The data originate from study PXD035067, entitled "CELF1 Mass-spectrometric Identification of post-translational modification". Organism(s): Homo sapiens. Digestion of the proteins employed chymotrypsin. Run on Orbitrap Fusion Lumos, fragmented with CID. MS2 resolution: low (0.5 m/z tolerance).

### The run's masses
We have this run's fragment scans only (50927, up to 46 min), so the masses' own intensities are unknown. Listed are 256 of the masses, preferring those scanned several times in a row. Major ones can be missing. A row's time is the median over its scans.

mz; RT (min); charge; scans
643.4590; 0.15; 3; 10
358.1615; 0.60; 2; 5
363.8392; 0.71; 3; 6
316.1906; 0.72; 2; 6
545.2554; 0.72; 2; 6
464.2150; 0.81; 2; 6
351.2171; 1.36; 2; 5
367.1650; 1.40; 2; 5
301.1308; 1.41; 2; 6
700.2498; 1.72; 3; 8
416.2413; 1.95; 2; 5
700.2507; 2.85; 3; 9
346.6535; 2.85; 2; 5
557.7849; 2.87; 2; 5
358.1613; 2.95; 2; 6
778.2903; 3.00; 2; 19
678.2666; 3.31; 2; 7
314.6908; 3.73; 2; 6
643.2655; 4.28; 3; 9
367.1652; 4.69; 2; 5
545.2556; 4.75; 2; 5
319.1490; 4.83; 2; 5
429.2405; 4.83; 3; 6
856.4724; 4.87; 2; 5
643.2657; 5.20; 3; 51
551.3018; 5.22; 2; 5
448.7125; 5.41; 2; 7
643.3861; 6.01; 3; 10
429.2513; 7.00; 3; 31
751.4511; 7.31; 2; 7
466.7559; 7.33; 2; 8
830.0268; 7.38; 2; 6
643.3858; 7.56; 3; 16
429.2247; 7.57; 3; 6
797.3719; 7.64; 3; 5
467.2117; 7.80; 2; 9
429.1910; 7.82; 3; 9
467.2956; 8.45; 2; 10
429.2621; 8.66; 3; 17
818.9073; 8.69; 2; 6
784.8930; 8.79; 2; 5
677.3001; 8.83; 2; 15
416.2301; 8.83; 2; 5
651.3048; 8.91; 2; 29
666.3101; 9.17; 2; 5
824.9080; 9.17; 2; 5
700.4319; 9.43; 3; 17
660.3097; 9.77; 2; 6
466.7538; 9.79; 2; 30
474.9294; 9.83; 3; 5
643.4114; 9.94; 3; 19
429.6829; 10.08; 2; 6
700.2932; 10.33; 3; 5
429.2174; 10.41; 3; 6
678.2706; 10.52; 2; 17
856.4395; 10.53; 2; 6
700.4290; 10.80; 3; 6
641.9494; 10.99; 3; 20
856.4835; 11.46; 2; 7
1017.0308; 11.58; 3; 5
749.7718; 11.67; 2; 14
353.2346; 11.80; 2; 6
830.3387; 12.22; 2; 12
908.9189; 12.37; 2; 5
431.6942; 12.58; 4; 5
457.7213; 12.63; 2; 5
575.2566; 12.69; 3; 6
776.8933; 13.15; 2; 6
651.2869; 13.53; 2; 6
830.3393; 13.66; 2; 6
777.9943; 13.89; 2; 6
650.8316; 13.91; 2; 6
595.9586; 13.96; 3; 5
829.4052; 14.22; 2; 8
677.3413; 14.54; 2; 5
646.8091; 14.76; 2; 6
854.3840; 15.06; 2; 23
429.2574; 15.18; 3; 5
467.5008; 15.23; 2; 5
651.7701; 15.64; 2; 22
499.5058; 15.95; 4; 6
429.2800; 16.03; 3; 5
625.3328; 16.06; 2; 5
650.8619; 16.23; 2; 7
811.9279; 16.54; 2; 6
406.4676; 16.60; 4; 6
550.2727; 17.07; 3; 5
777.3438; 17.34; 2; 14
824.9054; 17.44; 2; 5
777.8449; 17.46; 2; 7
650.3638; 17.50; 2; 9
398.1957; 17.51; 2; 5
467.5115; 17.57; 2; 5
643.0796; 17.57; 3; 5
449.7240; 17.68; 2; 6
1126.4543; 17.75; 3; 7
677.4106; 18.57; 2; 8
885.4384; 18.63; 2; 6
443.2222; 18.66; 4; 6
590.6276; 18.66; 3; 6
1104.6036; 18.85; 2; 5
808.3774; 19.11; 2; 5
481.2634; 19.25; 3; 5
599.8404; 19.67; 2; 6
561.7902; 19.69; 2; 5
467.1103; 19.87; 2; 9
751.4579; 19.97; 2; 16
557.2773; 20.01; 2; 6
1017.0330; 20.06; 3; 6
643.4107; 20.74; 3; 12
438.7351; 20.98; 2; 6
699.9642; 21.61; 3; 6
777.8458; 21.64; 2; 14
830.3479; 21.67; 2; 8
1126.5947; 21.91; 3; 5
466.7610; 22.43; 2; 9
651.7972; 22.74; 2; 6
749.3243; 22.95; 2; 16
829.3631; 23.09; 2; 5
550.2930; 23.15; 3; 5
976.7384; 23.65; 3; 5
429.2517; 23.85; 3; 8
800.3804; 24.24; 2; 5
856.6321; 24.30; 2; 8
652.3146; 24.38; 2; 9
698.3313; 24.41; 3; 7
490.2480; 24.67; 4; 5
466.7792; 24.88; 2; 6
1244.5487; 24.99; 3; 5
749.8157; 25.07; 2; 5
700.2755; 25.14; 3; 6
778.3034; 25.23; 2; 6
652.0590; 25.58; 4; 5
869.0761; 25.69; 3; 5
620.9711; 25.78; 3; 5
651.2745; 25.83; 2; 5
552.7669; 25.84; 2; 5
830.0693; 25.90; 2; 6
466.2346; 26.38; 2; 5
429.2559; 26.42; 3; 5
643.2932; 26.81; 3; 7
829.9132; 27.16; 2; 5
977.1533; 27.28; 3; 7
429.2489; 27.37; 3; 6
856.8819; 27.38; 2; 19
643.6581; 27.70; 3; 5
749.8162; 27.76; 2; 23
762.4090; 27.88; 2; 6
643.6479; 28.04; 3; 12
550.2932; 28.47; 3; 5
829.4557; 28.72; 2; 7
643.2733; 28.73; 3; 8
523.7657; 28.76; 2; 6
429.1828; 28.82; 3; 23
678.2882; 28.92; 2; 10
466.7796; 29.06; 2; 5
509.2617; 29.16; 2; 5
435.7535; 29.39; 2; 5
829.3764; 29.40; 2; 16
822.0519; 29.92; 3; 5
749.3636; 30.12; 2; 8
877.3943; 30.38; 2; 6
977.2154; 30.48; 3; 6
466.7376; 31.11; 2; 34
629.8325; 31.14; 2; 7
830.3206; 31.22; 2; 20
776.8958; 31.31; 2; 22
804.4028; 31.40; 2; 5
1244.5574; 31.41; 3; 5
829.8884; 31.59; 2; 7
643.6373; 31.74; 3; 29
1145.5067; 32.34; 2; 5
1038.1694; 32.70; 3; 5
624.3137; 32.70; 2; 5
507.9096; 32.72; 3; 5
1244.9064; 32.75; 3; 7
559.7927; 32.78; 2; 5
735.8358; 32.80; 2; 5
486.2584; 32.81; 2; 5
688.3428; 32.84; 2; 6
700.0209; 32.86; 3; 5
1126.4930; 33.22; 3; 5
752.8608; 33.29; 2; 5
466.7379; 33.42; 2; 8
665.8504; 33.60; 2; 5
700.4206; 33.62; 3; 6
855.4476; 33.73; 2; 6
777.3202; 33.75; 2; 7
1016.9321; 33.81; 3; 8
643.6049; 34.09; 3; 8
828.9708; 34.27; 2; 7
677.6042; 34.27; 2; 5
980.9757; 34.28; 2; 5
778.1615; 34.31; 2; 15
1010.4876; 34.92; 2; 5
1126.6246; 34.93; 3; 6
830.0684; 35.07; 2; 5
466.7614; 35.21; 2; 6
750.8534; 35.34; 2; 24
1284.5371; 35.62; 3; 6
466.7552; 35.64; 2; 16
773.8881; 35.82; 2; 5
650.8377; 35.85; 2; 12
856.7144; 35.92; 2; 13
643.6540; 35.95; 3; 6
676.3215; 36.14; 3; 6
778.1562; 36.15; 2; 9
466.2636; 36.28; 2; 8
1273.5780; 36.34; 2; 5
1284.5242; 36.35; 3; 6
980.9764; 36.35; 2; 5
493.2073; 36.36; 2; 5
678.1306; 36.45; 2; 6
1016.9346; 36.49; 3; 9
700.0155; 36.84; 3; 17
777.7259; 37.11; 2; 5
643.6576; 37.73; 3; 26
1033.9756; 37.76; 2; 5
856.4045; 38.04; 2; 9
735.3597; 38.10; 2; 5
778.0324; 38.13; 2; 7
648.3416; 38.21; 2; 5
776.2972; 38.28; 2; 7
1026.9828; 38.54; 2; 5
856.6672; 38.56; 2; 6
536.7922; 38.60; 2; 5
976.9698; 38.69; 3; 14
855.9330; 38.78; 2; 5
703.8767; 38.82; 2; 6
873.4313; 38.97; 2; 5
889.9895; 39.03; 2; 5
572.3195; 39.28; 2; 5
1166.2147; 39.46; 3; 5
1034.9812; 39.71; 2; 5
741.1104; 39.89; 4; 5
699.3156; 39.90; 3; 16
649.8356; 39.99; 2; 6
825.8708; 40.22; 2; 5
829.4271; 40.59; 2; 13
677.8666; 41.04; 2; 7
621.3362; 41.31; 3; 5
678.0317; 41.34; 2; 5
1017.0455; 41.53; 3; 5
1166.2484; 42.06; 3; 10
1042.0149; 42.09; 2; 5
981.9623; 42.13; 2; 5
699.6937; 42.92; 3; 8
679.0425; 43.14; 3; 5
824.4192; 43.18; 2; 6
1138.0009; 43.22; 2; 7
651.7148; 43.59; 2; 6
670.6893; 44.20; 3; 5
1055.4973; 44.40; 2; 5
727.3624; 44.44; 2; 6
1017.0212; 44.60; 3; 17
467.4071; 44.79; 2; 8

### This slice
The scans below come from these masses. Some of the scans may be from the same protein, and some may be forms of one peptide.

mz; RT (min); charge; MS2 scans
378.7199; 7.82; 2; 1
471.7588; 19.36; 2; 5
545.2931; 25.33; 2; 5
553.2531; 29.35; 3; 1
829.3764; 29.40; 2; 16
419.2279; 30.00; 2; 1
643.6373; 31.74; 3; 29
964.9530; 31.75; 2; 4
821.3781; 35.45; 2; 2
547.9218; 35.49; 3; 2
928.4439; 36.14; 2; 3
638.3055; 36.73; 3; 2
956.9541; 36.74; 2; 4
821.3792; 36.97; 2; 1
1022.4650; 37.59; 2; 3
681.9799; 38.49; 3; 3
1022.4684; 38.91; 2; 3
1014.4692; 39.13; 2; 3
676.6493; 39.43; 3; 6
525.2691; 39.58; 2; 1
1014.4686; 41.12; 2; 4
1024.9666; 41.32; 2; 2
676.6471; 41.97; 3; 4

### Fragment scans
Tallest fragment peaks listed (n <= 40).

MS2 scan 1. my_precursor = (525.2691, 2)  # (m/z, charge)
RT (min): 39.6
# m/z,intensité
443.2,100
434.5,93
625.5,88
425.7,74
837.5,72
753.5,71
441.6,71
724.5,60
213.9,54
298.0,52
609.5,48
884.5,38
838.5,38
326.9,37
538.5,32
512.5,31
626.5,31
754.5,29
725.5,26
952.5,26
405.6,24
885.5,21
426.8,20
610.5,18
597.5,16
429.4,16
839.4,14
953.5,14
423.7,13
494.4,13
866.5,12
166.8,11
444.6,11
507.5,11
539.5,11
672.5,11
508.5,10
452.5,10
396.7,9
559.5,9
Ion assignments:
538.5  y4
609.5  y5 +A
724.5  y6 +D
837.5  y7 +L
952.5  y8 +D
441.6  b4
512.5  b5 +A
625.5  b6 +I
753.5  b7 +K
884.5  b8 +M
443.2  b8^2
494.4  b5-18
866.5  b8-18
539.5  y4 13C
610.5  y5 13C
626.5  b6 13C
725.5  y6 13C
754.5  b7 13C
838.5  y7 13C
885.5  b8 13C
953.5  y8 13C
Candidate: PDLDAIKMF (0.99)
Protein: CUGBP Elav-like family member 1 (CELF1, Q92879)

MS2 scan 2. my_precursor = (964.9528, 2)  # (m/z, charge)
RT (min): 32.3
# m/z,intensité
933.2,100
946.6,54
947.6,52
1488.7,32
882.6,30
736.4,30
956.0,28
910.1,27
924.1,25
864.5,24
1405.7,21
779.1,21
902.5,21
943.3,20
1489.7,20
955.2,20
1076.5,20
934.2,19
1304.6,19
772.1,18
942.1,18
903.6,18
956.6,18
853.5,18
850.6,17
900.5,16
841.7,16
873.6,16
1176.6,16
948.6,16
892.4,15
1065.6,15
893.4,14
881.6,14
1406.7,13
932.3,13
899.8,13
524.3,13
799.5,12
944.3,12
Ion assignments:
853.5  y7
1065.6  y9 +PD
1405.7  y12 +PDQ
772.1  y13^2 +H
524.3  b5
736.4  b7 +PD
864.5  b8 +Q
1076.5  b10 +PD
1304.6  b12 +LD
1488.7  b14 +AI
882.6  b16^2 +KM(+15.99)
1176.6  y10-17
956.0  prec-18^2
1406.7  y12 13C
1489.7  b14 13C
Candidate: GTLDHPDQPDLDAIKM(+15.99)F (0.99)
Protein: CUGBP Elav-like family member 1 (CELF1, Q92879)

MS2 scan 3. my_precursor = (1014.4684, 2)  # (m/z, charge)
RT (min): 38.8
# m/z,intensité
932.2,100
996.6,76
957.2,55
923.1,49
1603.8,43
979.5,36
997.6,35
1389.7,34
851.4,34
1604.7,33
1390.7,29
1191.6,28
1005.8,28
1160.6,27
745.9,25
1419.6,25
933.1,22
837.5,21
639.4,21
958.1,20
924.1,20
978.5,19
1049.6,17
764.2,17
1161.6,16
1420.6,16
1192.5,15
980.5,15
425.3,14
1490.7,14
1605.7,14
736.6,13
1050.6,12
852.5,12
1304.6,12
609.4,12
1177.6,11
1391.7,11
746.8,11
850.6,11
Against scan 1, the neutral mass is about 978.40 Da heavier. Recurring here: that scan's y5 and y7. Moved by the same mass, divided by the ion's charge: that scan's b4 to 1419.6 (b13 here), b5 to 1490.7 (b14 here), b6 to 1603.8 (b15 here), b8^2 to 932.2 (b17^2 here).
Ion assignments:
425.3  y3 +KMF
609.4  y5 +AI
837.5  y7 +LD
1049.6  y9 +PD
1177.6  y10 +Q
1389.7  y12 +PD
764.2  y13^2 +H
957.2  y17^2
639.4  b6
851.4  b8 +PD
979.5  b9 +Q
1191.6  b11 +PD
1304.6  b12 +L
1419.6  b13 +D
1490.7  b14 +A
745.9  b14^2
1603.8  b15 +I
932.2  b17^2 +KM
1160.6  y10-17
1005.8  prec-18^2
852.5  b8 13C
980.5  b9 13C
1050.6  y9 13C
1161.6  y10-17 13C
1192.5  b11 13C
1390.7  y12 13C
1420.6  b13 13C
1604.7  b15 13C
Candidate: N(+0.98)GTLDHPDQPDLDAIKMF (0.95)
Protein: CUGBP Elav-like family member 1 (CELF1, Q92879)

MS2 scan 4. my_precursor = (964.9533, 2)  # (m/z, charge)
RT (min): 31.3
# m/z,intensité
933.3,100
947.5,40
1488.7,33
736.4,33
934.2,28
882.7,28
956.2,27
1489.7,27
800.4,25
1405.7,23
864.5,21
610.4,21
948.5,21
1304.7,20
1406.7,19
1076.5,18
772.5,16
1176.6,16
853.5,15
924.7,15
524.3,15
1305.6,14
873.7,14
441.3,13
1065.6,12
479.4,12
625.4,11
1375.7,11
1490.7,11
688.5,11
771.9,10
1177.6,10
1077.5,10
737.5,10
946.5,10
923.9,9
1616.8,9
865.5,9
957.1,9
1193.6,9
Same precursor as scan 2. Recurring here: that scan's b10, b12, b14, b16^2, y7, y9, y12 and y13^2.
Ion assignments:
441.3  y3 +KM(+15.99)F
625.4  y5 +AI
853.5  y7 +LD
1065.6  y9 +PD
1193.6  y10 +Q
1405.7  y12 +PD
771.9  y13^2 +H
524.3  b5
736.4  b7 +PD
864.5  b8 +Q
1076.5  b10 +PD
1304.7  b12 +LD
1375.7  b13 +A
688.5  b13^2
1488.7  b14 +I
1616.8  b15 +K
882.7  b16^2 +M(+15.99)
1176.6  y10-17
956.2  prec-18^2
737.5  b7 13C
865.5  b8 13C
1077.5  b10 13C
1177.6  y10-17 13C
1305.6  b12 13C
1406.7  y12 13C
1489.7  b14 13C
Candidate: GTLDHPDQPDLDAIKM(+15.99)F (0.99)
Protein: CUGBP Elav-like family member 1 (CELF1, Q92879)

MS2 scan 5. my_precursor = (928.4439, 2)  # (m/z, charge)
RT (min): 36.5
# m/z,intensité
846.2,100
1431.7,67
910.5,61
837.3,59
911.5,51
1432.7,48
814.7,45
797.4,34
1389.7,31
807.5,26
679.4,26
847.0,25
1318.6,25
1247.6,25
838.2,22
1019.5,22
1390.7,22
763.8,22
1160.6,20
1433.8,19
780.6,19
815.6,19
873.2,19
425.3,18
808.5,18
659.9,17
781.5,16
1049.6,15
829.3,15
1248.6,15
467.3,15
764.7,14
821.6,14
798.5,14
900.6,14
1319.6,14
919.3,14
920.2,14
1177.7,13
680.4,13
Against scan 1, this peptide measures about 806.35 Da heavier. Shifted by that mass, divided by the ion's charge: scan 1's b4 to 1247.6 (b11 here), b5 to 1318.6 (b12 here), b6 to 1431.7 (b13 here), b8^2 to 846.2 (b15^2 here).
Ion assignments:
425.3  y3 +KMF
1049.6  y9
1177.7  y10 +Q
1389.7  y12 +PD
763.8  y13^2 +H
821.6  y14^2 +D
467.3  b4
679.4  b6 +PD
807.5  b7 +Q
1019.5  b9 +PD
1247.6  b11 +LD
1318.6  b12 +A
659.9  b12^2
1431.7  b13 +I
780.6  b14^2 +K
846.2  b15^2 +M
1160.6  y10-17
919.3  prec-18^2
680.4  b6 13C
808.5  b7 13C
1248.6  b11 13C
1319.6  b12 13C
1390.7  y12 13C
1432.7  b13 13C
Candidate: TLDHPDQPDLDAIKMF (0.99)
Protein: CUGBP Elav-like family member 1 (CELF1, Q92879)

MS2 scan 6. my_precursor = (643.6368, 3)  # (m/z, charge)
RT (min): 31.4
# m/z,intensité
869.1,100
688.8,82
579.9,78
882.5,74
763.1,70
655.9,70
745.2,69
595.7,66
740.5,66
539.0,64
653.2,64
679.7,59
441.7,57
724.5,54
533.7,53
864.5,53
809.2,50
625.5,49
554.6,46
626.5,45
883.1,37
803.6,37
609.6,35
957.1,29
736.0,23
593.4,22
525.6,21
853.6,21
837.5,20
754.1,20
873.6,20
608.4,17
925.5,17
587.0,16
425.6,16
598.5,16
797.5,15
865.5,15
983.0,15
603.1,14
Same neutral mass as scan 2, at another charge. Recurring here: scan 2's b8, b16^2 and y7.
Ion assignments:
554.6  y4
625.5  y5 +A
740.5  y6 +D
853.6  y7 +L
533.7  y9^2 +PD
864.5  b8
539.0  b10^2 +PD
595.7  b11^2 +L
653.2  b12^2 +D
745.2  b14^2 +AI
809.2  b15^2 +K
882.5  b16^2 +M(+15.99)
608.4  y5-17
736.0  b14-18^2
873.6  b16-18^2
593.4  a6
865.5  b8 13C
Candidate: GTLDHPDQPDLDAIKM(+15.99)F (0.99)
Protein: CUGBP Elav-like family member 1 (CELF1, Q92879)

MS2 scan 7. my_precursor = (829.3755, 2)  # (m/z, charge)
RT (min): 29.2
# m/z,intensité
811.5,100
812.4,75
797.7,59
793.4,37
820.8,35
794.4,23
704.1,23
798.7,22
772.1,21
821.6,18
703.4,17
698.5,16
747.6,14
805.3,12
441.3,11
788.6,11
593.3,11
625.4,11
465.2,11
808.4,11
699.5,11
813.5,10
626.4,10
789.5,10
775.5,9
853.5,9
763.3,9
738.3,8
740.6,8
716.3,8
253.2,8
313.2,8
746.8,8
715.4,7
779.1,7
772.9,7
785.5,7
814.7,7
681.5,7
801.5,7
Compared with scan 6, this peptide measures about 271.15 Da lighter. The peaks in common include scan 6's y5, y6 and y7. Moved by the same mass, divided by the ion's charge: scan 6's b8 to 593.3 (b5 here), b16^2 to 746.8 (b13^2 here).
Ion assignments:
313.2  y2 +M(+15.99)F
441.3  y3 +K
625.4  y5 +AI
740.6  y6 +D
853.5  y7 +L
703.4  y12^2
772.1  y13^2 +H
253.2  b2 +DH
465.2  b4 +PD
593.3  b5 +Q
805.3  b7 +PD
746.8  b13^2
820.8  prec-18^2
Candidate: DHPDQPDLDAIKM(+15.99)F (0.99)
Protein: CUGBP Elav-like family member 1 (CELF1, Q92879)

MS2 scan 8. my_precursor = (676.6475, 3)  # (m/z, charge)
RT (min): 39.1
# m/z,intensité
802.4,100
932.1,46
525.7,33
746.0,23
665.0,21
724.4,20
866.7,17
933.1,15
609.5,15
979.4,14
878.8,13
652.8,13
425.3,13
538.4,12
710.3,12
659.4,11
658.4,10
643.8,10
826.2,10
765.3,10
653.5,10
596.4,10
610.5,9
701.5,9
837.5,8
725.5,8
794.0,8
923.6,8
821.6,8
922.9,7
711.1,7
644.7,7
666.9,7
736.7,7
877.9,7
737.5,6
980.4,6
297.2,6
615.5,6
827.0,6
The same neutral mass as scan 3, at another charge and at about the same time. Recurring here: scan 3's b9, b14^2, b17^2, y3, y5 and y7.
Ion assignments:
297.2  y2 +MF
425.3  y3 +K
538.4  y4 +I
609.5  y5 +A
724.4  y6 +D
837.5  y7 +L
525.7  y9^2 +PD
821.6  y14^2
877.9  y15^2 +L
979.4  b9
596.4  b11^2 +PD
652.8  b12^2 +L
710.3  b13^2 +D
746.0  b14^2 +A
802.4  b15^2 +I
866.7  b16^2 +K
932.1  b17^2 +M
701.5  b13-18^2
725.5  y6 13C
980.4  b9 13C
Candidate: N(+0.98)GTLDHPDQPDLDAIKMF (0.95)
Protein: CUGBP Elav-like family member 1 (CELF1, Q92879)

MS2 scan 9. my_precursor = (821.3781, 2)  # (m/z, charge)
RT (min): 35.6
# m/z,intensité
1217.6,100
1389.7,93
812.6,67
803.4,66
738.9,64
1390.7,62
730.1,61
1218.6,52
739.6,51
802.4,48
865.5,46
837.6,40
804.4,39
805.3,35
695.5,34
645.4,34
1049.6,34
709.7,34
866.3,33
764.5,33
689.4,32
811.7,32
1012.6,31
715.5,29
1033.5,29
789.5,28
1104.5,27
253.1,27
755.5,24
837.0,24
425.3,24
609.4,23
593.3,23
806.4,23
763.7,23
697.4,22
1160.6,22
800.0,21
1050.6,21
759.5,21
Compared with scan 7, this peptide measures about 15.99 Da lighter. Shared peaks include scan 7's b2 and b5. Moved by the same mass, divided by the ion's charge: scan 7's b13^2 to 738.9, y3 to 425.3, y5 to 609.4, y7 to 837.6, y12^2 to 695.5.
Ion assignments:
425.3  y3 +KMF
609.4  y5 +AI
837.6  y7 +LD
1049.6  y9 +PD
1389.7  y12 +PDQ
695.5  y12^2
763.7  y13^2 +H
253.1  b2 +DH
593.3  b5 +PDQ
1033.5  b9
1104.5  b10 +A
1217.6  b11 +I
738.9  b13^2 +KM
1160.6  y10-17
812.6  prec-18^2
1050.6  y9 13C
1218.6  b11 13C
1390.7  y12 13C
Candidate: DHPDQPDLDAIKMF (0.99)
Protein: CUGBP Elav-like family member 1 (CELF1, Q92879)

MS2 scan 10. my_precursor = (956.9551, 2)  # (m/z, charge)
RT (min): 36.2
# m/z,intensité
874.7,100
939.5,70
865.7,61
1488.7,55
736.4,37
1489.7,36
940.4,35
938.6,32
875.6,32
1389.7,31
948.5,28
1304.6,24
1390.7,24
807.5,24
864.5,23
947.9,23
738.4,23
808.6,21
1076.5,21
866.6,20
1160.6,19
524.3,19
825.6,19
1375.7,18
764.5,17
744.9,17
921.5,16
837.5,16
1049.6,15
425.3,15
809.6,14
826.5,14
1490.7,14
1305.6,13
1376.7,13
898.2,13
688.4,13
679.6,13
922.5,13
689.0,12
Against scan 6, the neutral mass is about 15.99 Da lighter. The peaks in common include scan 6's b8. Moved by the same mass, divided by the ion's charge: scan 6's b16^2 to 874.7, y7 to 837.5.
Ion assignments:
425.3  y3 +KMF
837.5  y7
1049.6  y9 +PD
1389.7  y12 +PDQ
524.3  b5
736.4  b7 +PD
864.5  b8 +Q
1076.5  b10 +PD
1304.6  b12 +LD
1375.7  b13 +A
688.4  b13^2
1488.7  b14 +I
874.7  b16^2 +KM
1160.6  y10-17
947.9  prec-18^2
1305.6  b12 13C
1376.7  b13 13C
1390.7  y12 13C
1489.7  b14 13C
Candidate: GTLDHPDQPDLDAIKMF (0.99)
Protein: CUGBP Elav-like family member 1 (CELF1, Q92879)

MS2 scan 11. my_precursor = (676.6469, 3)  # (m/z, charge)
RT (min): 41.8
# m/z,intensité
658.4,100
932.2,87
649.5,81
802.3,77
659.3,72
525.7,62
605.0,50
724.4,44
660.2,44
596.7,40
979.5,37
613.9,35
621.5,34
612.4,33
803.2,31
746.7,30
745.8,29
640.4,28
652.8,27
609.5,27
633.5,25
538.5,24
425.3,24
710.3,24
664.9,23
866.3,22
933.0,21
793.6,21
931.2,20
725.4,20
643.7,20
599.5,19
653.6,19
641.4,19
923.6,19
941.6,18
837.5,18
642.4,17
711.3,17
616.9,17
The same precursor as scan 8, but 3 min later. Shared peaks include scan 8's b15^2, b17^2, y3, y4, y5, y6, y7 and y9^2.
Ion assignments:
425.3  y3 +KMF
538.5  y4 +I
609.5  y5 +A
724.4  y6 +D
837.5  y7 +L
525.7  y9^2 +PD
979.5  b9
596.7  b11^2 +PD
652.8  b12^2 +L
710.3  b13^2 +D
802.3  b15^2 +AI
932.2  b17^2 +KM
793.6  b15-18^2
725.4  y6 13C
Candidate: N(+0.98)GTLDHPDQPDLDAIKMF (0.85)
Protein: CUGBP Elav-like family member 1 (CELF1, Q92879)

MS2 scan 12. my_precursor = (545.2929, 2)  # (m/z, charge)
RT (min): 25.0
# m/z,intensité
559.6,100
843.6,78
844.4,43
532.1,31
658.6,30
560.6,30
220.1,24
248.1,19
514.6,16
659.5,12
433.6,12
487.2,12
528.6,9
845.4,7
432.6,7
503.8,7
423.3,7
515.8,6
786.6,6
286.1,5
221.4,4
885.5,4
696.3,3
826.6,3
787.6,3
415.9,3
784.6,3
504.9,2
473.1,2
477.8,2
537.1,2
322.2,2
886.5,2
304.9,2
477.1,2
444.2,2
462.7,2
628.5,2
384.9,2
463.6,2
Ion assignments:
559.6  y4
658.6  y5 +V
786.6  y6 +Q
843.6  y7 +G
628.5  b6
784.6  b7 +R
885.5  b8 +T
826.6  y7-17
514.6  b5-17
560.6  y4 13C
659.5  y5 13C
787.6  y6 13C
886.5  b8 13C
Candidate: FVGQVPRTW (0.99)
Protein: CUGBP Elav-like family member 1 (CELF1, Q92879)

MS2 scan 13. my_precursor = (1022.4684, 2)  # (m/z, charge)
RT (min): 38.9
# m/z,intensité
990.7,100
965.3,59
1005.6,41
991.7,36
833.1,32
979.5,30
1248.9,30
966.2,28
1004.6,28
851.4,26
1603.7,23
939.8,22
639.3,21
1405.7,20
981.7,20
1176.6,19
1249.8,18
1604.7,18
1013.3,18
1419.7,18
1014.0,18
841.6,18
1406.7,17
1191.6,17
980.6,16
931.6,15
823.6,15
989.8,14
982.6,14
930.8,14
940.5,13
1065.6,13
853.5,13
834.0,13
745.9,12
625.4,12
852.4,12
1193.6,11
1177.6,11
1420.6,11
Relative to scan 3, this peptide measures about 16.00 Da heavier. Shared peaks include scan 3's b6, b8, b9, b11, b13, b14^2 and b15. Moved by the same mass: that scan's y5 to 625.4, y7 to 853.5, y9 to 1065.6, y10 to 1193.6, y12 to 1405.7.
Ion assignments:
625.4  y5
853.5  y7 +LD
1065.6  y9 +PD
1193.6  y10 +Q
1405.7  y12 +PD
965.3  y17^2
639.3  b6
851.4  b8 +PD
979.5  b9 +Q
1191.6  b11 +PD
1419.7  b13 +LD
745.9  b14^2 +A
1603.7  b15 +I
1176.6  y10-17
1013.3  prec-18^2
852.4  b8 13C
980.6  b9 13C
1177.6  y10-17 13C
1406.7  y12 13C
1420.6  b13 13C
1604.7  b15 13C
Candidate: N(+0.98)GTLDHPDQPDLDAIKM(+15.99)F (0.90)
Protein: CUGBP Elav-like family member 1 (CELF1, Q92879)

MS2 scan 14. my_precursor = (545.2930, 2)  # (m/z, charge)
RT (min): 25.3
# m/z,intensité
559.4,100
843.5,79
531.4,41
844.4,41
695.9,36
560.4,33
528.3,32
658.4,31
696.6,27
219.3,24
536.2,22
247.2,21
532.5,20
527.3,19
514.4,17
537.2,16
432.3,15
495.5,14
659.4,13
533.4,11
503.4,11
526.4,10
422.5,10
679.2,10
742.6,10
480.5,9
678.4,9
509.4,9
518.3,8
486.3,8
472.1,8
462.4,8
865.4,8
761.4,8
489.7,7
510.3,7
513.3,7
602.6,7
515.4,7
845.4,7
The same precursor as scan 12 and at about the same time. The peaks in common include scan 12's y4, y5 and y7.
Ion assignments:
462.4  y3 +RTW
559.4  y4 +P
658.4  y5 +V
843.5  y7 +GQ
422.5  y7^2
472.1  y8^2 +V
247.2  b2 +FV
432.3  b4 +GQ
531.4  b5 +V
513.3  b5-18
514.4  b5-17
219.3  a2
503.4  a5
536.2  prec-18^2
515.4  b5-17 13C
560.4  y4 13C
659.4  y5 13C
844.4  y7 13C
Candidate: FVGQVPRTW (0.99)
Protein: CUGBP Elav-like family member 1 (CELF1, Q92879)

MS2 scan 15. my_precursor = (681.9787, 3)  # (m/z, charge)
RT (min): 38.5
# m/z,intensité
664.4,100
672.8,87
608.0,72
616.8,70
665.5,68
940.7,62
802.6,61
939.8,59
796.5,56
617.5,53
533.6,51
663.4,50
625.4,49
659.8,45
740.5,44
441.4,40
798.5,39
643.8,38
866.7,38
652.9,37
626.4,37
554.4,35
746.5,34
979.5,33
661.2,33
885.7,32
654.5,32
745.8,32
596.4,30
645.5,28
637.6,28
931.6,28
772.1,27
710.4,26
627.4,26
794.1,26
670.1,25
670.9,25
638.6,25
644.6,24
The same neutral mass as scan 13, at another charge and at about the same time. Recurring here: scan 13's b9, b14^2 and y5.
Ion assignments:
441.4  y3 +KM(+15.99)F
554.4  y4 +I
625.4  y5 +A
740.5  y6 +D
533.6  y9^2 +PDL
772.1  y13^2
979.5  b9
596.4  b11^2 +PD
652.9  b12^2 +L
710.4  b13^2 +D
745.8  b14^2 +A
802.6  b15^2 +I
866.7  b16^2 +K
Candidate: N(+0.98)GTLDHPDQPDLDAIKM(+15.99)F (0.95)
Protein: CUGBP Elav-like family member 1 (CELF1, Q92879)

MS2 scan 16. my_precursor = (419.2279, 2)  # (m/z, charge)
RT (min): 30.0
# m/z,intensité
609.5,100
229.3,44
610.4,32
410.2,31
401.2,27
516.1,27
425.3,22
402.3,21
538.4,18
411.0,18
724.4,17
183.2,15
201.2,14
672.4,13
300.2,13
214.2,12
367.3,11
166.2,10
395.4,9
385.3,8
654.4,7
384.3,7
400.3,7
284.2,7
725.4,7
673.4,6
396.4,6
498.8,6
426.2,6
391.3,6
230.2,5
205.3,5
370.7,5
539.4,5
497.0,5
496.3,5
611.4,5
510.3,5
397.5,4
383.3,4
Compared with scan 1, this peptide measures about 212.08 Da lighter. Recurring here: scan 1's y4, y5 and y6. Shifted by that mass: that scan's b4 to 229.3 (b2 here), b5 to 300.2 (b3 here), b8 to 672.4 (b6 here).
Ion assignments:
166.2  y1 +F
425.3  y3 +KM
538.4  y4 +I
609.5  y5 +A
724.4  y6 +D
229.3  b2 +LD
300.2  b3 +A
672.4  b6 +IKM
395.4  b4-18
654.4  b6-18
201.2  a2
385.3  a4
410.2  prec-18^2
426.2  y3 13C
539.4  y4 13C
610.4  y5 13C
673.4  b6 13C
725.4  y6 13C
Candidate: LDAIKMF (0.99)
Protein: CUGBP Elav-like family member 1 (CELF1, Q92879)

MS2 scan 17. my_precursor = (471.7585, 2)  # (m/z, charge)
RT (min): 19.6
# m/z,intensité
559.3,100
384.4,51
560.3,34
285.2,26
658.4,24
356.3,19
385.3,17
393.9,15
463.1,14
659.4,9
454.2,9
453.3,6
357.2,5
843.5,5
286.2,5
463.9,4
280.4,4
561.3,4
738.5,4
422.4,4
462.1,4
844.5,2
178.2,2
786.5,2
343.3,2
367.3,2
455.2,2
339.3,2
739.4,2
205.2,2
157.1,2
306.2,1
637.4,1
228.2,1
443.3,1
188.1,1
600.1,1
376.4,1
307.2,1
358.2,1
Compared with scan 12, the neutral mass is about 147.07 Da lighter. Shared peaks include that scan's y4, y5, y6 and y7. Shifted by that mass: scan 12's b7 to 637.4 (b6 here), b8 to 738.5 (b7 here).
Ion assignments:
462.1  y3 +RTW
559.3  y4 +P
280.4  y4^2
658.4  y5 +V
786.5  y6 +Q
393.9  y6^2
843.5  y7 +G
422.4  y7^2
157.1  b2 +VG
285.2  b3 +Q
384.4  b4 +V
637.4  b6 +PR
738.5  b7 +T
367.3  b4-17
356.3  a4
453.3  a5
463.1  prec-18^2
385.3  b4 13C
560.3  y4 13C
659.4  y5 13C
739.4  b7 13C
844.5  y7 13C
Candidate: VGQVPRTW (0.99)
Protein: CUGBP Elav-like family member 1 (CELF1, Q92879)

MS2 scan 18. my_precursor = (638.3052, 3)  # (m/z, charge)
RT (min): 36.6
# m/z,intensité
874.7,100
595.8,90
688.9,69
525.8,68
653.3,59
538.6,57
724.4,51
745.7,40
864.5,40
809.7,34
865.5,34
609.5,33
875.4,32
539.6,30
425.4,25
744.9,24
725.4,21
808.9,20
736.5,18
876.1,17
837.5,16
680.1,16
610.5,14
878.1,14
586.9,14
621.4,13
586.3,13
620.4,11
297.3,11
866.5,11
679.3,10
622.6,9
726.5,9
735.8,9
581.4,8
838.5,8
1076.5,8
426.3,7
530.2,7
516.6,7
Same neutral mass as scan 10, in a different charge state and at about the same time. Recurring here: that scan's b7, b8, b10, b16^2, y3 and y7.
Ion assignments:
297.3  y2 +MF
425.4  y3 +K
609.5  y5 +AI
724.4  y6 +D
837.5  y7 +L
878.1  y15^2
621.4  b6
736.5  b7 +D
864.5  b8 +Q
1076.5  b10 +PD
744.9  b14^2
808.9  b15^2 +K
874.7  b16^2 +M
516.6  y9-18^2
679.3  b13-18^2
538.6  y4 or b10^2
426.3  y3 13C
610.5  y5 13C
725.4  y6 13C
838.5  y7 13C
Candidate: GTLDHPDQPDLDAIKMF (0.99)
Protein: CUGBP Elav-like family member 1 (CELF1, Q92879)

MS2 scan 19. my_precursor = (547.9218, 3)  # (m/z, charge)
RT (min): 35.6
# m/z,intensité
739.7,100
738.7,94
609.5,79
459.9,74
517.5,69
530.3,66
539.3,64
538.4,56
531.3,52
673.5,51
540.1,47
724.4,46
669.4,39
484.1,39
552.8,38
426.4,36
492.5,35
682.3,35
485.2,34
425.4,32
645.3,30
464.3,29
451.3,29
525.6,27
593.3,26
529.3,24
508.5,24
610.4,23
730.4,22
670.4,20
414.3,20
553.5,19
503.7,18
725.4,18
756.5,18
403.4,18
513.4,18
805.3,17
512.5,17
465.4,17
Same neutral mass as scan 9, at another charge and at about the same time. Shared peaks include that scan's b5, y3 and y5.
Ion assignments:
425.4  y3 +KMF
538.4  y4 +I
609.5  y5 +A
724.4  y6 +D
525.6  y9^2 +PDL
593.3  b5
403.4  b7^2 +PD
459.9  b8^2 +L
517.5  b9^2 +D
552.8  b10^2 +A
673.5  b12^2 +IK
508.5  b9-18^2
610.4  y5 13C
725.4  y6 13C
Candidate: DHPDQPDLDAIKMF (0.99)
Protein: CUGBP Elav-like family member 1 (CELF1, Q92879)

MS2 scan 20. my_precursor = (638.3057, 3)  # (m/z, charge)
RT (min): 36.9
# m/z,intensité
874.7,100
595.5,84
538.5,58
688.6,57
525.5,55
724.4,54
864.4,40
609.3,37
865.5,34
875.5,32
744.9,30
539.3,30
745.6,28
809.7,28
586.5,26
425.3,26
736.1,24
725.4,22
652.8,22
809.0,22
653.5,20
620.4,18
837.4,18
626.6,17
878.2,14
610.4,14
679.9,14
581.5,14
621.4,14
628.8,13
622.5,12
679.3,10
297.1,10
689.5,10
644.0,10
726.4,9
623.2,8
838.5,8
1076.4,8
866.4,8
Same neutral mass as scan 10, at another charge. The peaks in common include scan 10's b8, b10, b13^2, b16^2, y3 and y7.
Ion assignments:
297.1  y2 +MF
425.3  y3 +K
609.3  y5 +AI
724.4  y6 +D
837.4  y7 +L
525.5  y9^2 +PD
878.2  y15^2
864.4  b8
1076.4  b10 +PD
595.5  b11^2 +L
652.8  b12^2 +D
688.6  b13^2 +A
744.9  b14^2 +I
809.0  b15^2 +K
874.7  b16^2 +M
586.5  b11-18^2
644.0  b12-18^2
679.3  b13-18^2
538.5  b10^2 or y4
610.4  y5 13C
725.4  y6 13C
838.5  y7 13C
Candidate: GTLDHPDQPDLDAIKMF (0.99)
Protein: CUGBP Elav-like family member 1 (CELF1, Q92879)

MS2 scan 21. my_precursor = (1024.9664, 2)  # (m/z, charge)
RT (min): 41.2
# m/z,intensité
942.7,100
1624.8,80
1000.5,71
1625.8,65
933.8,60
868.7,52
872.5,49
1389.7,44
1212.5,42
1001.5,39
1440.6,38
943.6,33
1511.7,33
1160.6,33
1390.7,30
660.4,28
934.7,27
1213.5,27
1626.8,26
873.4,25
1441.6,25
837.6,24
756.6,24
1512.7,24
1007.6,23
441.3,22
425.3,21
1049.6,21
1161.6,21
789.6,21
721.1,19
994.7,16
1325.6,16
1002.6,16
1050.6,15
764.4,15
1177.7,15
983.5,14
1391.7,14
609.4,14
Against scan 3, this peptide measures about 21.00 Da heavier. Recurring here: scan 3's y3, y5, y7, y9, y10 and y12. Shifted by that mass: that scan's b6 to 660.4, b8 to 872.5, b9 to 1000.5, b11 to 1212.5, b12 to 1325.6.
Ion assignments:
425.3  y3 +KMF
609.4  y5 +AI
837.6  y7 +LD
1049.6  y9 +PD
1177.7  y10 +Q
1389.7  y12 +PD
660.4  b6
872.5  b8 +PD
1000.5  b9 +Q
1212.5  b11 +PD
1325.6  b12 +L
1440.6  b13 +D
721.1  b13^2
1511.7  b14 +A
756.6  b14^2
1624.8  b15 +I
942.7  b17^2 +KM
1160.6  y10-17
983.5  b9-17
873.4  b8 13C
1001.5  b9 13C
1050.6  y9 13C
1161.6  y10-17 13C
1213.5  b11 13C
1390.7  y12 13C
1441.6  b13 13C
1512.7  b14 13C
1625.8  b15 13C
Candidate: NGTLDHPDQPDLDAIKMF with a sodium ion in place of a proton (+21.982 Da); the site is not settled (0.90)
Protein: CUGBP Elav-like family member 1 (CELF1, Q92879)

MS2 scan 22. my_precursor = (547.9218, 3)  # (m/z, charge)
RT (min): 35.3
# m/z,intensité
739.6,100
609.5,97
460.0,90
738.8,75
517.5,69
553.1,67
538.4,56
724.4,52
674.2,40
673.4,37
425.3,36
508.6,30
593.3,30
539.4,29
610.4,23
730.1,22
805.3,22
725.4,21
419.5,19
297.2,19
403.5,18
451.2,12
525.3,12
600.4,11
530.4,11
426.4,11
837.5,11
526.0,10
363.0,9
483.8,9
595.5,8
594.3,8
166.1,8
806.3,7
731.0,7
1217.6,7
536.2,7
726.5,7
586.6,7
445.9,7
Same precursor as scan 19 and at about the same time. The peaks in common include that scan's b8^2, b9^2, b10^2, b12^2, y3, y4, y6 and y9^2.
Ion assignments:
166.1  y1 +F
297.2  y2 +M
425.3  y3 +K
538.4  y4 +I
724.4  y6 +DA
363.0  y6^2
837.5  y7 +L
419.5  y7^2
525.3  y9^2 +PD
593.3  b5
805.3  b7 +PD
403.5  b7^2
460.0  b8^2 +L
517.5  b9^2 +D
553.1  b10^2 +A
1217.6  b11 +I
673.4  b12^2 +K
738.8  b13^2 +M
600.4  b11-18^2
730.1  b13-18^2
609.5  y5 or b11^2
426.4  y3 13C
594.3  b5 13C
725.4  y6 13C
806.3  b7 13C
Candidate: DHPDQPDLDAIKMF (0.99)
Protein: CUGBP Elav-like family member 1 (CELF1, Q92879)

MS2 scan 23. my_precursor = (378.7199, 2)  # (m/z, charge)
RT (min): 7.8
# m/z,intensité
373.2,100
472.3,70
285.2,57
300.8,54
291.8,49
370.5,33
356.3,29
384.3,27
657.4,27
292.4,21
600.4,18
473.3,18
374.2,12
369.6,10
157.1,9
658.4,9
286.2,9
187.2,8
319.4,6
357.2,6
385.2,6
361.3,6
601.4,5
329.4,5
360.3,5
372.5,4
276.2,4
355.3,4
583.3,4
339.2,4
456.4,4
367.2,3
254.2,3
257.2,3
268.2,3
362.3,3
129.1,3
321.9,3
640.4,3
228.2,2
Relative to scan 17, this peptide measures about 186.08 Da lighter. The peaks in common include that scan's b2, b3 and b4. Shifted by that mass, divided by the ion's charge: scan 17's y3 to 276.2 (y2 here), y4 to 373.2 (y3 here), y5 to 472.3 (y4 here), y6 to 600.4 (y5 here), y6^2 to 300.8 (y5^2 here).
Ion assignments:
276.2  y2 +RT
373.2  y3 +P
472.3  y4 +V
600.4  y5 +Q
300.8  y5^2
657.4  y6 +G
157.1  b2 +VG
285.2  b3 +Q
384.3  b4 +V
355.3  y3-18
583.3  y5-17
640.4  y6-17
268.2  b3-17
367.2  b4-17
129.1  a2
257.2  a3
356.3  y3-17 or a4
369.6  prec-18^2
374.2  y3 13C
385.2  b4 13C
473.3  y4 13C
601.4  y5 13C
658.4  y6 13C
Candidate: VGQVPRT (0.99)
Protein: CUGBP Elav-like family member 1 (CELF1, Q92879)

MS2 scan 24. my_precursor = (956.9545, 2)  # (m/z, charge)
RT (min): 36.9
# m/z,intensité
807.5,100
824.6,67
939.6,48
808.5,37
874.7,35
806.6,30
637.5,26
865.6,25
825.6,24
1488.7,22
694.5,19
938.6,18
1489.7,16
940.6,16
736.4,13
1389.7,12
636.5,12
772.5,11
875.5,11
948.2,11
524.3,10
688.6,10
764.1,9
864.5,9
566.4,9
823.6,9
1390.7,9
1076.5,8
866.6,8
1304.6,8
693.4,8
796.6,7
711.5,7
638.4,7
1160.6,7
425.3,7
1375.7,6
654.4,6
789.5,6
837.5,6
Same neutral mass as scan 18, in a different charge state and at about the same time. The peaks in common include scan 18's b7, b8, b10, b16^2, y3 and y7.
Ion assignments:
425.3  y3 +KMF
837.5  y7
1389.7  y12
764.1  y13^2 +H
524.3  b5
736.4  b7 +PD
864.5  b8 +Q
1076.5  b10 +PD
1304.6  b12 +LD
1375.7  b13 +A
688.6  b13^2
1488.7  b14 +I
874.7  b16^2 +KM
1160.6  y10-17
948.2  prec-18^2
1390.7  y12 13C
1489.7  b14 13C
Candidate: GTLDHPDQPDLDAIKMF (0.99)
Protein: CUGBP Elav-like family member 1 (CELF1, Q92879)

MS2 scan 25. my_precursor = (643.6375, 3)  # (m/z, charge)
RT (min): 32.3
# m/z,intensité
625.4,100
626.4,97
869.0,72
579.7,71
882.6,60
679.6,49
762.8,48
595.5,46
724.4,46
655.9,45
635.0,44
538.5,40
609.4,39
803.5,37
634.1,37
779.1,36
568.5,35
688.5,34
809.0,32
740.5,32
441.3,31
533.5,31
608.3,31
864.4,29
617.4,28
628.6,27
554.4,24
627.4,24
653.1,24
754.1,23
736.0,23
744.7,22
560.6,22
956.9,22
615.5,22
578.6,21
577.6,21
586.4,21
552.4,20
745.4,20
The same neutral mass as scan 4, in a different charge state. The peaks in common include that scan's b8, b13^2, b16^2, y3 and y5.
Ion assignments:
441.3  y3 +KM(+15.99)F
554.4  y4 +I
625.4  y5 +A
740.5  y6 +D
533.5  y9^2 +PDL
864.4  b8
595.5  b11^2 +PDL
653.1  b12^2 +D
688.5  b13^2 +A
744.7  b14^2 +I
809.0  b15^2 +K
882.6  b16^2 +M(+15.99)
586.4  b11-18^2
736.0  b14-18^2
Candidate: GTLDHPDQPDLDAIKM(+15.99)F (0.99)
Protein: CUGBP Elav-like family member 1 (CELF1, Q92879)

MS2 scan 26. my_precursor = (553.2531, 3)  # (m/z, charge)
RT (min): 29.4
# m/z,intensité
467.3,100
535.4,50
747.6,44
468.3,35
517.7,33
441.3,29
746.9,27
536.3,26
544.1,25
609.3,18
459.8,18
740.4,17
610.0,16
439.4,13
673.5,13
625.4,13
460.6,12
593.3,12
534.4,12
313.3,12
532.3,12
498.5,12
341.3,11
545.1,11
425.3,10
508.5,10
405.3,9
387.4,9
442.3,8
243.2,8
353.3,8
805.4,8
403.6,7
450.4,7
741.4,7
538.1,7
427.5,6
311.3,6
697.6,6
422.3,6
The same neutral mass as scan 7, in a different charge state and at about the same time. Recurring here: scan 7's b5, b7, b13^2, y3, y5 and y6.
Ion assignments:
441.3  y3 +KM(+15.99)F
625.4  y5 +AI
740.4  y6 +D
427.5  y7^2 +L
593.3  b5
805.4  b7 +PD
459.8  b8^2 +L
517.7  b9^2 +D
609.3  b11^2 +AI
673.5  b12^2 +K
746.9  b13^2 +M(+15.99)
313.3  y2 or y5^2
442.3  y3 13C
741.4  y6 13C
Candidate: DHPDQPDLDAIKM(+15.99)F (0.99)
Protein: CUGBP Elav-like family member 1 (CELF1, Q92879)

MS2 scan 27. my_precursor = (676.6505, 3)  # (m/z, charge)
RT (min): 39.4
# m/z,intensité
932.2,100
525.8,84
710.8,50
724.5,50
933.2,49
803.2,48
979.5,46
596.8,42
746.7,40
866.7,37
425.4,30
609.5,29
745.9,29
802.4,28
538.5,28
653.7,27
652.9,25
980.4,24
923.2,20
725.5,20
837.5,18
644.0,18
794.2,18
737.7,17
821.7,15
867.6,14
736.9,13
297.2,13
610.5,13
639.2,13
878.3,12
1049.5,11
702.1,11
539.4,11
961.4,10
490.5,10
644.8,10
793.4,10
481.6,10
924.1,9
Same neutral mass as scan 3, in a different charge state. Recurring here: scan 3's b9, b14^2, b17^2, y3, y5, y7 and y9.
Ion assignments:
297.2  y2 +MF
425.4  y3 +K
538.5  y4 +I
609.5  y5 +A
724.5  y6 +D
837.5  y7 +L
1049.5  y9 +PD
821.7  y14^2
878.3  y15^2 +L
979.5  b9
490.5  b9^2
652.9  b12^2 +PDL
745.9  b14^2 +DA
802.4  b15^2 +I
866.7  b16^2 +K
932.2  b17^2 +M
481.6  b9-18^2
644.0  b12-18^2
923.2  b17-18^2
539.4  y4 13C
610.5  y5 13C
725.5  y6 13C
980.4  b9 13C
Candidate: N(+0.98)GTLDHPDQPDLDAIKMF (0.90)
Protein: CUGBP Elav-like family member 1 (CELF1, Q92879)

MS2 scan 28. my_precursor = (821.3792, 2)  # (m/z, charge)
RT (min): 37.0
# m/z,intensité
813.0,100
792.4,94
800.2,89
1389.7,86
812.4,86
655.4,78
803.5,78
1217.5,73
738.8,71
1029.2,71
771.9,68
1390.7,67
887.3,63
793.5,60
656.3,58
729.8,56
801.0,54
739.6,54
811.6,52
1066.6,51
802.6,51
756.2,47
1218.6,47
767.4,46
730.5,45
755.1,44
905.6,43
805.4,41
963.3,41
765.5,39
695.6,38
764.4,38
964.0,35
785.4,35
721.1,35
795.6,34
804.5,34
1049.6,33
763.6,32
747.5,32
The same precursor as scan 9. The peaks in common include that scan's b11, y9, y12 and y12^2.
Ion assignments:
1049.6  y9
1389.7  y12 +PDQ
695.6  y12^2
805.4  b7
1217.5  b11
812.4  prec-18^2
1218.6  b11 13C
1390.7  y12 13C
Candidate: DHPDQPDLDAIKMF (0.90)
Protein: CUGBP Elav-like family member 1 (CELF1, Q92879)

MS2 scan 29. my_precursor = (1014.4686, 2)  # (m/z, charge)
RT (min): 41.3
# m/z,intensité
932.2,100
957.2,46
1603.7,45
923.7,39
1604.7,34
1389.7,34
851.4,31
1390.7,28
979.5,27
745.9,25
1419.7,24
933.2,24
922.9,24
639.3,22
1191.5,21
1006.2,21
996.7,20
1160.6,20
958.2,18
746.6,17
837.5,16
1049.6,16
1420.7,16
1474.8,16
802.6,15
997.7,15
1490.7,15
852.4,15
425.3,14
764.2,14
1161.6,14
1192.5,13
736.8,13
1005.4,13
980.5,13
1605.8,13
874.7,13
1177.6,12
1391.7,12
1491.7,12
Same precursor as scan 3, but 2 min later. The peaks in common include that scan's b17^2, y3, y7, y9, y10, y12, y13^2 and y17^2.
Ion assignments:
425.3  y3 +KMF
837.5  y7
1049.6  y9 +PD
1177.6  y10 +Q
1389.7  y12 +PD
764.2  y13^2 +H
957.2  y17^2
639.3  b6
851.4  b8 +PD
979.5  b9 +Q
1191.5  b11 +PD
1419.7  b13 +LD
1490.7  b14 +A
745.9  b14^2
1603.7  b15 +I
802.6  b15^2
932.2  b17^2 +KM
1160.6  y10-17
1005.4  prec-18^2
852.4  b8 13C
980.5  b9 13C
1161.6  y10-17 13C
1192.5  b11 13C
1390.7  y12 13C
1420.7  b13 13C
1491.7  b14 13C
1604.7  b15 13C
Candidate: N(+0.98)GTLDHPDQPDLDAIKMF (0.90)
Protein: CUGBP Elav-like family member 1 (CELF1, Q92879)

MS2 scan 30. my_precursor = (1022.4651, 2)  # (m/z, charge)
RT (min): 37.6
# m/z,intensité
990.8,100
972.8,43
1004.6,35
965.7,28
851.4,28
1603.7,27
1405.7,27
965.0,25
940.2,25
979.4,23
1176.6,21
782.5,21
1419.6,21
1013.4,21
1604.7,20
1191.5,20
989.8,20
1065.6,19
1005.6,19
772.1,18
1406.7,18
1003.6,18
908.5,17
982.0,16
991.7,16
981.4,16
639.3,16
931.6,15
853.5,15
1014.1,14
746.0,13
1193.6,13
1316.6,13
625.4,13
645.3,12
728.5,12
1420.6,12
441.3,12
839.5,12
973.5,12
The same neutral mass as scan 15, in a different charge state. Shared peaks include that scan's b9, b14^2, y3, y5 and y13^2.
Ion assignments:
441.3  y3 +KM(+15.99)F
625.4  y5 +AI
853.5  y7 +LD
1065.6  y9 +PD
1193.6  y10 +Q
1405.7  y12 +PD
772.1  y13^2 +H
965.0  y17^2
639.3  b6
851.4  b8 +PD
979.4  b9 +Q
1191.5  b11 +PD
1419.6  b13 +LD
746.0  b14^2 +A
1603.7  b15 +I
940.2  b17^2 +KM(+15.99)
1176.6  y10-17
1013.4  prec-18^2
1406.7  y12 13C
1420.6  b13 13C
1604.7  b15 13C
Candidate: N(+0.98)GTLDHPDQPDLDAIKM(+15.99)F (0.95)
Protein: CUGBP Elav-like family member 1 (CELF1, Q92879)

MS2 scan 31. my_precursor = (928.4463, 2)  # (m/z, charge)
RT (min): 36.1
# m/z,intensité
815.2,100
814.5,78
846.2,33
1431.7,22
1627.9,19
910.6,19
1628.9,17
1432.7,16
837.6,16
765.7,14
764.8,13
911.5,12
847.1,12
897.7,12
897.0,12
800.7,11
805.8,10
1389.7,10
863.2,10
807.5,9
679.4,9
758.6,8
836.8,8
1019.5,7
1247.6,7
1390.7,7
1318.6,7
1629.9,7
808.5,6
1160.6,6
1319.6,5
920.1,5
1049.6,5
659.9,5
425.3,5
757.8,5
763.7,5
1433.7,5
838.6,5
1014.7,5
The same precursor as scan 5 and at about the same time. The peaks in common include that scan's b11, b12, b12^2, b13, b15^2, y3, y9 and y12.
Ion assignments:
425.3  y3 +KMF
837.6  y7
1049.6  y9 +PD
1389.7  y12 +PDQ
679.4  b6
807.5  b7 +Q
1019.5  b9 +PD
1247.6  b11 +LD
1318.6  b12 +A
659.9  b12^2
1431.7  b13 +I
846.2  b15^2 +KM
1160.6  y10-17
808.5  b7 13C
838.6  y7 13C
1319.6  b12 13C
1390.7  y12 13C
1432.7  b13 13C
Candidate: TLDHPDQPDLDAIKMF (0.99)
Protein: CUGBP Elav-like family member 1 (CELF1, Q92879)

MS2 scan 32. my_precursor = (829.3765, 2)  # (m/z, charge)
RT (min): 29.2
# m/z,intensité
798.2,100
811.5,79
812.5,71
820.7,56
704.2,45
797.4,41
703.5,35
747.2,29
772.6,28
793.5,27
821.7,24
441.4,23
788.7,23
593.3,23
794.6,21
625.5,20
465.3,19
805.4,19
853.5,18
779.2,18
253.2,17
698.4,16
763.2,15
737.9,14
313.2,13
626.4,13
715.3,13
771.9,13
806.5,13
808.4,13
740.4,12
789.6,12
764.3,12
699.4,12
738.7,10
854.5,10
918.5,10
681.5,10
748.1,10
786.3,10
Same neutral mass as scan 26, at another charge and at about the same time. The peaks in common include that scan's b5, b7, y3, y5 and y6.
Ion assignments:
313.2  y2 +M(+15.99)F
441.4  y3 +K
625.5  y5 +AI
740.4  y6 +D
853.5  y7 +L
703.5  y12^2
253.2  b2 +DH
465.3  b4 +PD
593.3  b5 +Q
805.4  b7 +PD
918.5  b8 +L
820.7  prec-18^2
806.5  b7 13C
854.5  y7 13C
Candidate: DHPDQPDLDAIKM(+15.99)F (0.99)
Protein: CUGBP Elav-like family member 1 (CELF1, Q92879)

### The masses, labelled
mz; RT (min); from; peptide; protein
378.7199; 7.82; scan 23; VGQVPRT; CELF1
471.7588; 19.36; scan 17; VGQVPRTW; CELF1
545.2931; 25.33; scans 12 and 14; FVGQVPRTW; CELF1
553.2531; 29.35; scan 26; DHPDQPDLDAIKM(+15.99)F; CELF1
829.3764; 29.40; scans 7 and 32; DHPDQPDLDAIKM(+15.99)F; CELF1
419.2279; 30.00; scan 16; LDAIKMF; CELF1
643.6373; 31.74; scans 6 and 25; GTLDHPDQPDLDAIKM(+15.99)F; CELF1
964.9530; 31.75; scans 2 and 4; GTLDHPDQPDLDAIKM(+15.99)F; CELF1
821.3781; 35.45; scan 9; DHPDQPDLDAIKMF; CELF1
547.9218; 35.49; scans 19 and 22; DHPDQPDLDAIKMF; CELF1
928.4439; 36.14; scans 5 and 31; TLDHPDQPDLDAIKMF; CELF1
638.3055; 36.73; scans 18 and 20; GTLDHPDQPDLDAIKMF; CELF1
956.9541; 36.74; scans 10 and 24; GTLDHPDQPDLDAIKMF; CELF1
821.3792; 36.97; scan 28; DHPDQPDLDAIKMF; CELF1
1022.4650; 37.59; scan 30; N(+0.98)GTLDHPDQPDLDAIKM(+15.99)F; CELF1
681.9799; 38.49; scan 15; N(+0.98)GTLDHPDQPDLDAIKM(+15.99)F; CELF1
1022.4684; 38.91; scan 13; N(+0.98)GTLDHPDQPDLDAIKM(+15.99)F; CELF1
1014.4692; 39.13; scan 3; N(+0.98)GTLDHPDQPDLDAIKMF; CELF1
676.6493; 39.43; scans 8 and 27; N(+0.98)GTLDHPDQPDLDAIKMF; CELF1
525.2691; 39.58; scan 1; PDLDAIKMF; CELF1
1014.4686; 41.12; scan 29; N(+0.98)GTLDHPDQPDLDAIKMF; CELF1
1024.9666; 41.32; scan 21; NGTLDHPDQPDLDAIKMF with a sodium ion in place of a proton (+21.982 Da) (unlocalised); CELF1
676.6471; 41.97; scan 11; N(+0.98)GTLDHPDQPDLDAIKMF; CELF1

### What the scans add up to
- Scans 1, 2, 3, 4, 5, 6, 7, 8, 9, 10, 11, 12, 13, 14, 15, 16, 17, 18, 19, 20, 21, 22, 23, 24, 25, 26, 27, 28, 29, 30, 31 and 32: 9 peptides of CUGBP Elav-like family member 1 (CELF1, Q92879). These scans cover residues 2-27 of its 486 residues.